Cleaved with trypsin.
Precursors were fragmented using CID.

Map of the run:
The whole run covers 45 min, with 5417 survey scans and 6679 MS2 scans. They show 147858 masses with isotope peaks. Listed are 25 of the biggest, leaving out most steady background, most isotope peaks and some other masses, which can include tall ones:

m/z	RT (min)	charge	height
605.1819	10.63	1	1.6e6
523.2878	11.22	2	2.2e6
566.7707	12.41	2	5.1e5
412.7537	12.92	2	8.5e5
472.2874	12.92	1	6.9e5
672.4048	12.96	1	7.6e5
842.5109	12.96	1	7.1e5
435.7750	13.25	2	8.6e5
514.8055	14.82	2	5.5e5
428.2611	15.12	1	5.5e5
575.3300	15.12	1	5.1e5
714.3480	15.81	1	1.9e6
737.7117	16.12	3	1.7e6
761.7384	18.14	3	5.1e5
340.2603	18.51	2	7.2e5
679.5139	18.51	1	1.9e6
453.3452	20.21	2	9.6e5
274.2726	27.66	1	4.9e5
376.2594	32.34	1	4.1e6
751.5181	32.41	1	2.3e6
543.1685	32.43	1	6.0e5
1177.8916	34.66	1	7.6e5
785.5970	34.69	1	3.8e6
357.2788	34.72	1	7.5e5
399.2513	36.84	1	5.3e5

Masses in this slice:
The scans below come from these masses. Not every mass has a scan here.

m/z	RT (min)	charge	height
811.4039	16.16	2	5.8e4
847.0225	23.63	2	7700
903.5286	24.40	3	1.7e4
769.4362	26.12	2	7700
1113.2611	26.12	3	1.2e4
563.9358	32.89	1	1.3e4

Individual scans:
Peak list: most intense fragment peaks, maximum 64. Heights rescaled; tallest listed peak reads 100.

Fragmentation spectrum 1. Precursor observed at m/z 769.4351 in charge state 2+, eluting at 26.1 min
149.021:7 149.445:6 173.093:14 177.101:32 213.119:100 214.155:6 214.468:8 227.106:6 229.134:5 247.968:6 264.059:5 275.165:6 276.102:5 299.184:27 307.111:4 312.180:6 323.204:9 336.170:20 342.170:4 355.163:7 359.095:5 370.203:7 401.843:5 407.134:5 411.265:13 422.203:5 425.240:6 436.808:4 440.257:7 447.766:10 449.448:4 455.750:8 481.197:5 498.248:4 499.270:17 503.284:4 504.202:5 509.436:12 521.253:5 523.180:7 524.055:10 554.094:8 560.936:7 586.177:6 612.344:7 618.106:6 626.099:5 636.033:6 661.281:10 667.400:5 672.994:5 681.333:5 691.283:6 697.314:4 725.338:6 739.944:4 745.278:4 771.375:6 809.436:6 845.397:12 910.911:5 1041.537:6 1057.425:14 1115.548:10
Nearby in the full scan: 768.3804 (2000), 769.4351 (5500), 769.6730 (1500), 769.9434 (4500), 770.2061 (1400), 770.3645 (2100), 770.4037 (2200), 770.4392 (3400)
Fragment ions:
  213.119 y2
  312.180 y3
  370.203 b4
  499.270 b5
  612.344 b6
  809.436 y8-H2O
Ranked matches:
- ANLAELVSELVSVPP, high, 90%

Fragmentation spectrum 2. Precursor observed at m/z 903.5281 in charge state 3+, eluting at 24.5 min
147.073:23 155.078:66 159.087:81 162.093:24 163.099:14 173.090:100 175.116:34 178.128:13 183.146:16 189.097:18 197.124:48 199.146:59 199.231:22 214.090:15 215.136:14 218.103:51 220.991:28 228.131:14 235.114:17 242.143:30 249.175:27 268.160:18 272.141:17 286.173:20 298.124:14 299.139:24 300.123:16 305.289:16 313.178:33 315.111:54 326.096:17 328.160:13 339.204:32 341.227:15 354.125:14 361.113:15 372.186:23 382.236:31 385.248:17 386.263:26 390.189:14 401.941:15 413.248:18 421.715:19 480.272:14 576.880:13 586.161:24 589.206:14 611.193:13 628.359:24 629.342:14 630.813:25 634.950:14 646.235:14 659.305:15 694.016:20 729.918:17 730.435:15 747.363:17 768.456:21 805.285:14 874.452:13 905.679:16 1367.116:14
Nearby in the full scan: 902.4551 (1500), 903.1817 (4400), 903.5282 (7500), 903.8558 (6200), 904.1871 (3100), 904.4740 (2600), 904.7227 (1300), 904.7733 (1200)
Fragment ions:
  155.078 b2-H2O
  173.090 b2
  175.116 y1
  242.143 int(GLA)
  249.175 y4-NH3 2+
  268.160 b3-H2O
  286.173 b3
  313.178 int(IQA)
  339.204 int(PGLA)
  385.248 b4
  628.359 b7
Ranked matches:
- TALVSGVIQALPVPGLAAAYDDALLIR picked at isotope +1, low, 60%

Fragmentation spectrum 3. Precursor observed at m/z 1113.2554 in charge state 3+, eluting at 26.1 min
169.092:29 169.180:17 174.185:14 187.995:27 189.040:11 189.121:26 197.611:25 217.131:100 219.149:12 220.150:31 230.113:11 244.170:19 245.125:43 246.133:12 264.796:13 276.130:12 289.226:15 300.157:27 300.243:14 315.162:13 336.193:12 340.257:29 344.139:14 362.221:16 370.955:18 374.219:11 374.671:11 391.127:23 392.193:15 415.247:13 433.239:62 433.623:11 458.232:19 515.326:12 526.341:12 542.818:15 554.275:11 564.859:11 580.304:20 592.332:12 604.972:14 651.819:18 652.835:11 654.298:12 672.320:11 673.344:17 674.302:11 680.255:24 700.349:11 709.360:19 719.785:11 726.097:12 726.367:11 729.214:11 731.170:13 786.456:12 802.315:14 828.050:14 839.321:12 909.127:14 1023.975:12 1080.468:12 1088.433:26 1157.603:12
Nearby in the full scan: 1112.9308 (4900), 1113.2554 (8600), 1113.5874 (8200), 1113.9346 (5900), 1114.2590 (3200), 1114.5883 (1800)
Fragment ions:
  189.121 y2
  336.193 y3
  433.239 y4
  580.304 y5
  651.819 b12 2+
  672.320 b6
Ranked matches:
- LSREEGTSLSLENLSLNPYEGLLLQFPFVA picked at isotope +1, very low, 20%
- LSREEGTSLSLENLSLN(deam)PYEGLLLQFPFVA, very low, 15%
- LSREEGTSLSLEN(deam)LSLNPYEGLLLQFPFVA, very low, 15%
- LSREEGTSLSLENLSLNPYEGLLLQ(deam)FPFVA, very low, 5%

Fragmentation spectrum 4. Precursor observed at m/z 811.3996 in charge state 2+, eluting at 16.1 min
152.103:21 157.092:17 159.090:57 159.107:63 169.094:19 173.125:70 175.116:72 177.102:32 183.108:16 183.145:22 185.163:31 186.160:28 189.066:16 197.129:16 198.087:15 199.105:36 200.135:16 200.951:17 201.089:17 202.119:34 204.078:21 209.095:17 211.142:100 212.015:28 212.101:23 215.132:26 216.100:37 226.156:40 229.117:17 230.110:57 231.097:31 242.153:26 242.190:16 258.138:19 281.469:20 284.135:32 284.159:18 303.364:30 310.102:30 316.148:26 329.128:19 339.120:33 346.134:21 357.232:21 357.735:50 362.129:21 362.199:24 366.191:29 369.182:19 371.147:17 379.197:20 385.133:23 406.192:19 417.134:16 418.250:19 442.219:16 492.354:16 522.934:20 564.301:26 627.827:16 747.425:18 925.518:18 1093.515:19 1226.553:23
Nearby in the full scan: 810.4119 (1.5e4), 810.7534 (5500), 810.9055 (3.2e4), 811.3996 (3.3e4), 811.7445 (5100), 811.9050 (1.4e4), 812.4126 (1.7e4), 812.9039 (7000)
Fragment ions:
  159.090 Imm-W
  175.116 y1
  202.119 a3
  212.101 b3-H2O
  230.110 b3
  747.425 y6
  1226.553 b12-H2O
Ranked matches:
- AASLDASEEALWTTR picked at isotope +1, low, 60%

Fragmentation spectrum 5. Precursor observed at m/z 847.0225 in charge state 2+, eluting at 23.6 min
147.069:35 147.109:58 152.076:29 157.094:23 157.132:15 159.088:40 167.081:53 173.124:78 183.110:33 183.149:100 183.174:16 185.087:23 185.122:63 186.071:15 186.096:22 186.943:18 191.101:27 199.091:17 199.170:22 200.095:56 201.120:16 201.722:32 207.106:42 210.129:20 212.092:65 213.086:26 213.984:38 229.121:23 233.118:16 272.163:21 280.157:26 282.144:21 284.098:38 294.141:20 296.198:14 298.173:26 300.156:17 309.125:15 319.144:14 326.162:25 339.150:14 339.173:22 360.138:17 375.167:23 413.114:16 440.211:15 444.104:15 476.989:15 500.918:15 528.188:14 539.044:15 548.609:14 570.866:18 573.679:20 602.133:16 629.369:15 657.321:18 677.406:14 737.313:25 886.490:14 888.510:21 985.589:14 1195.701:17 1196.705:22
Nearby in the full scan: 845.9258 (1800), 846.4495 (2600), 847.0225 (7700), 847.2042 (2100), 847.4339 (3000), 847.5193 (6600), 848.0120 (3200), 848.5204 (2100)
Fragment ions:
  173.124 a2
  183.110 b2-H2O
  201.120 b2
  272.163 y2
  280.157 b3-H2O
  298.173 b3
  629.369 y5
  886.490 y8
  985.589 y9
  1195.701 y11
  1196.705 y11 isotope
Ranked matches:
- SLPSLPLVGSLPFLPR, high, 90%

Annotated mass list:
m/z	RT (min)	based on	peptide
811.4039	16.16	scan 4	AASLDASEEALWTTR picked at isotope +1 (uncertain)
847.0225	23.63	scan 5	SLPSLPLVGSLPFLPR
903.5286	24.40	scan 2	TALVSGVIQALPVPGLAAAYDDALLIR picked at isotope +1 (uncertain)
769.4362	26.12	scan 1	ANLAELVSELVSVPP
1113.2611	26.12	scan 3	LSREEGTSLSLENLSLNPYEGLLLQFPFVA picked at isotope +1 (only a guess)
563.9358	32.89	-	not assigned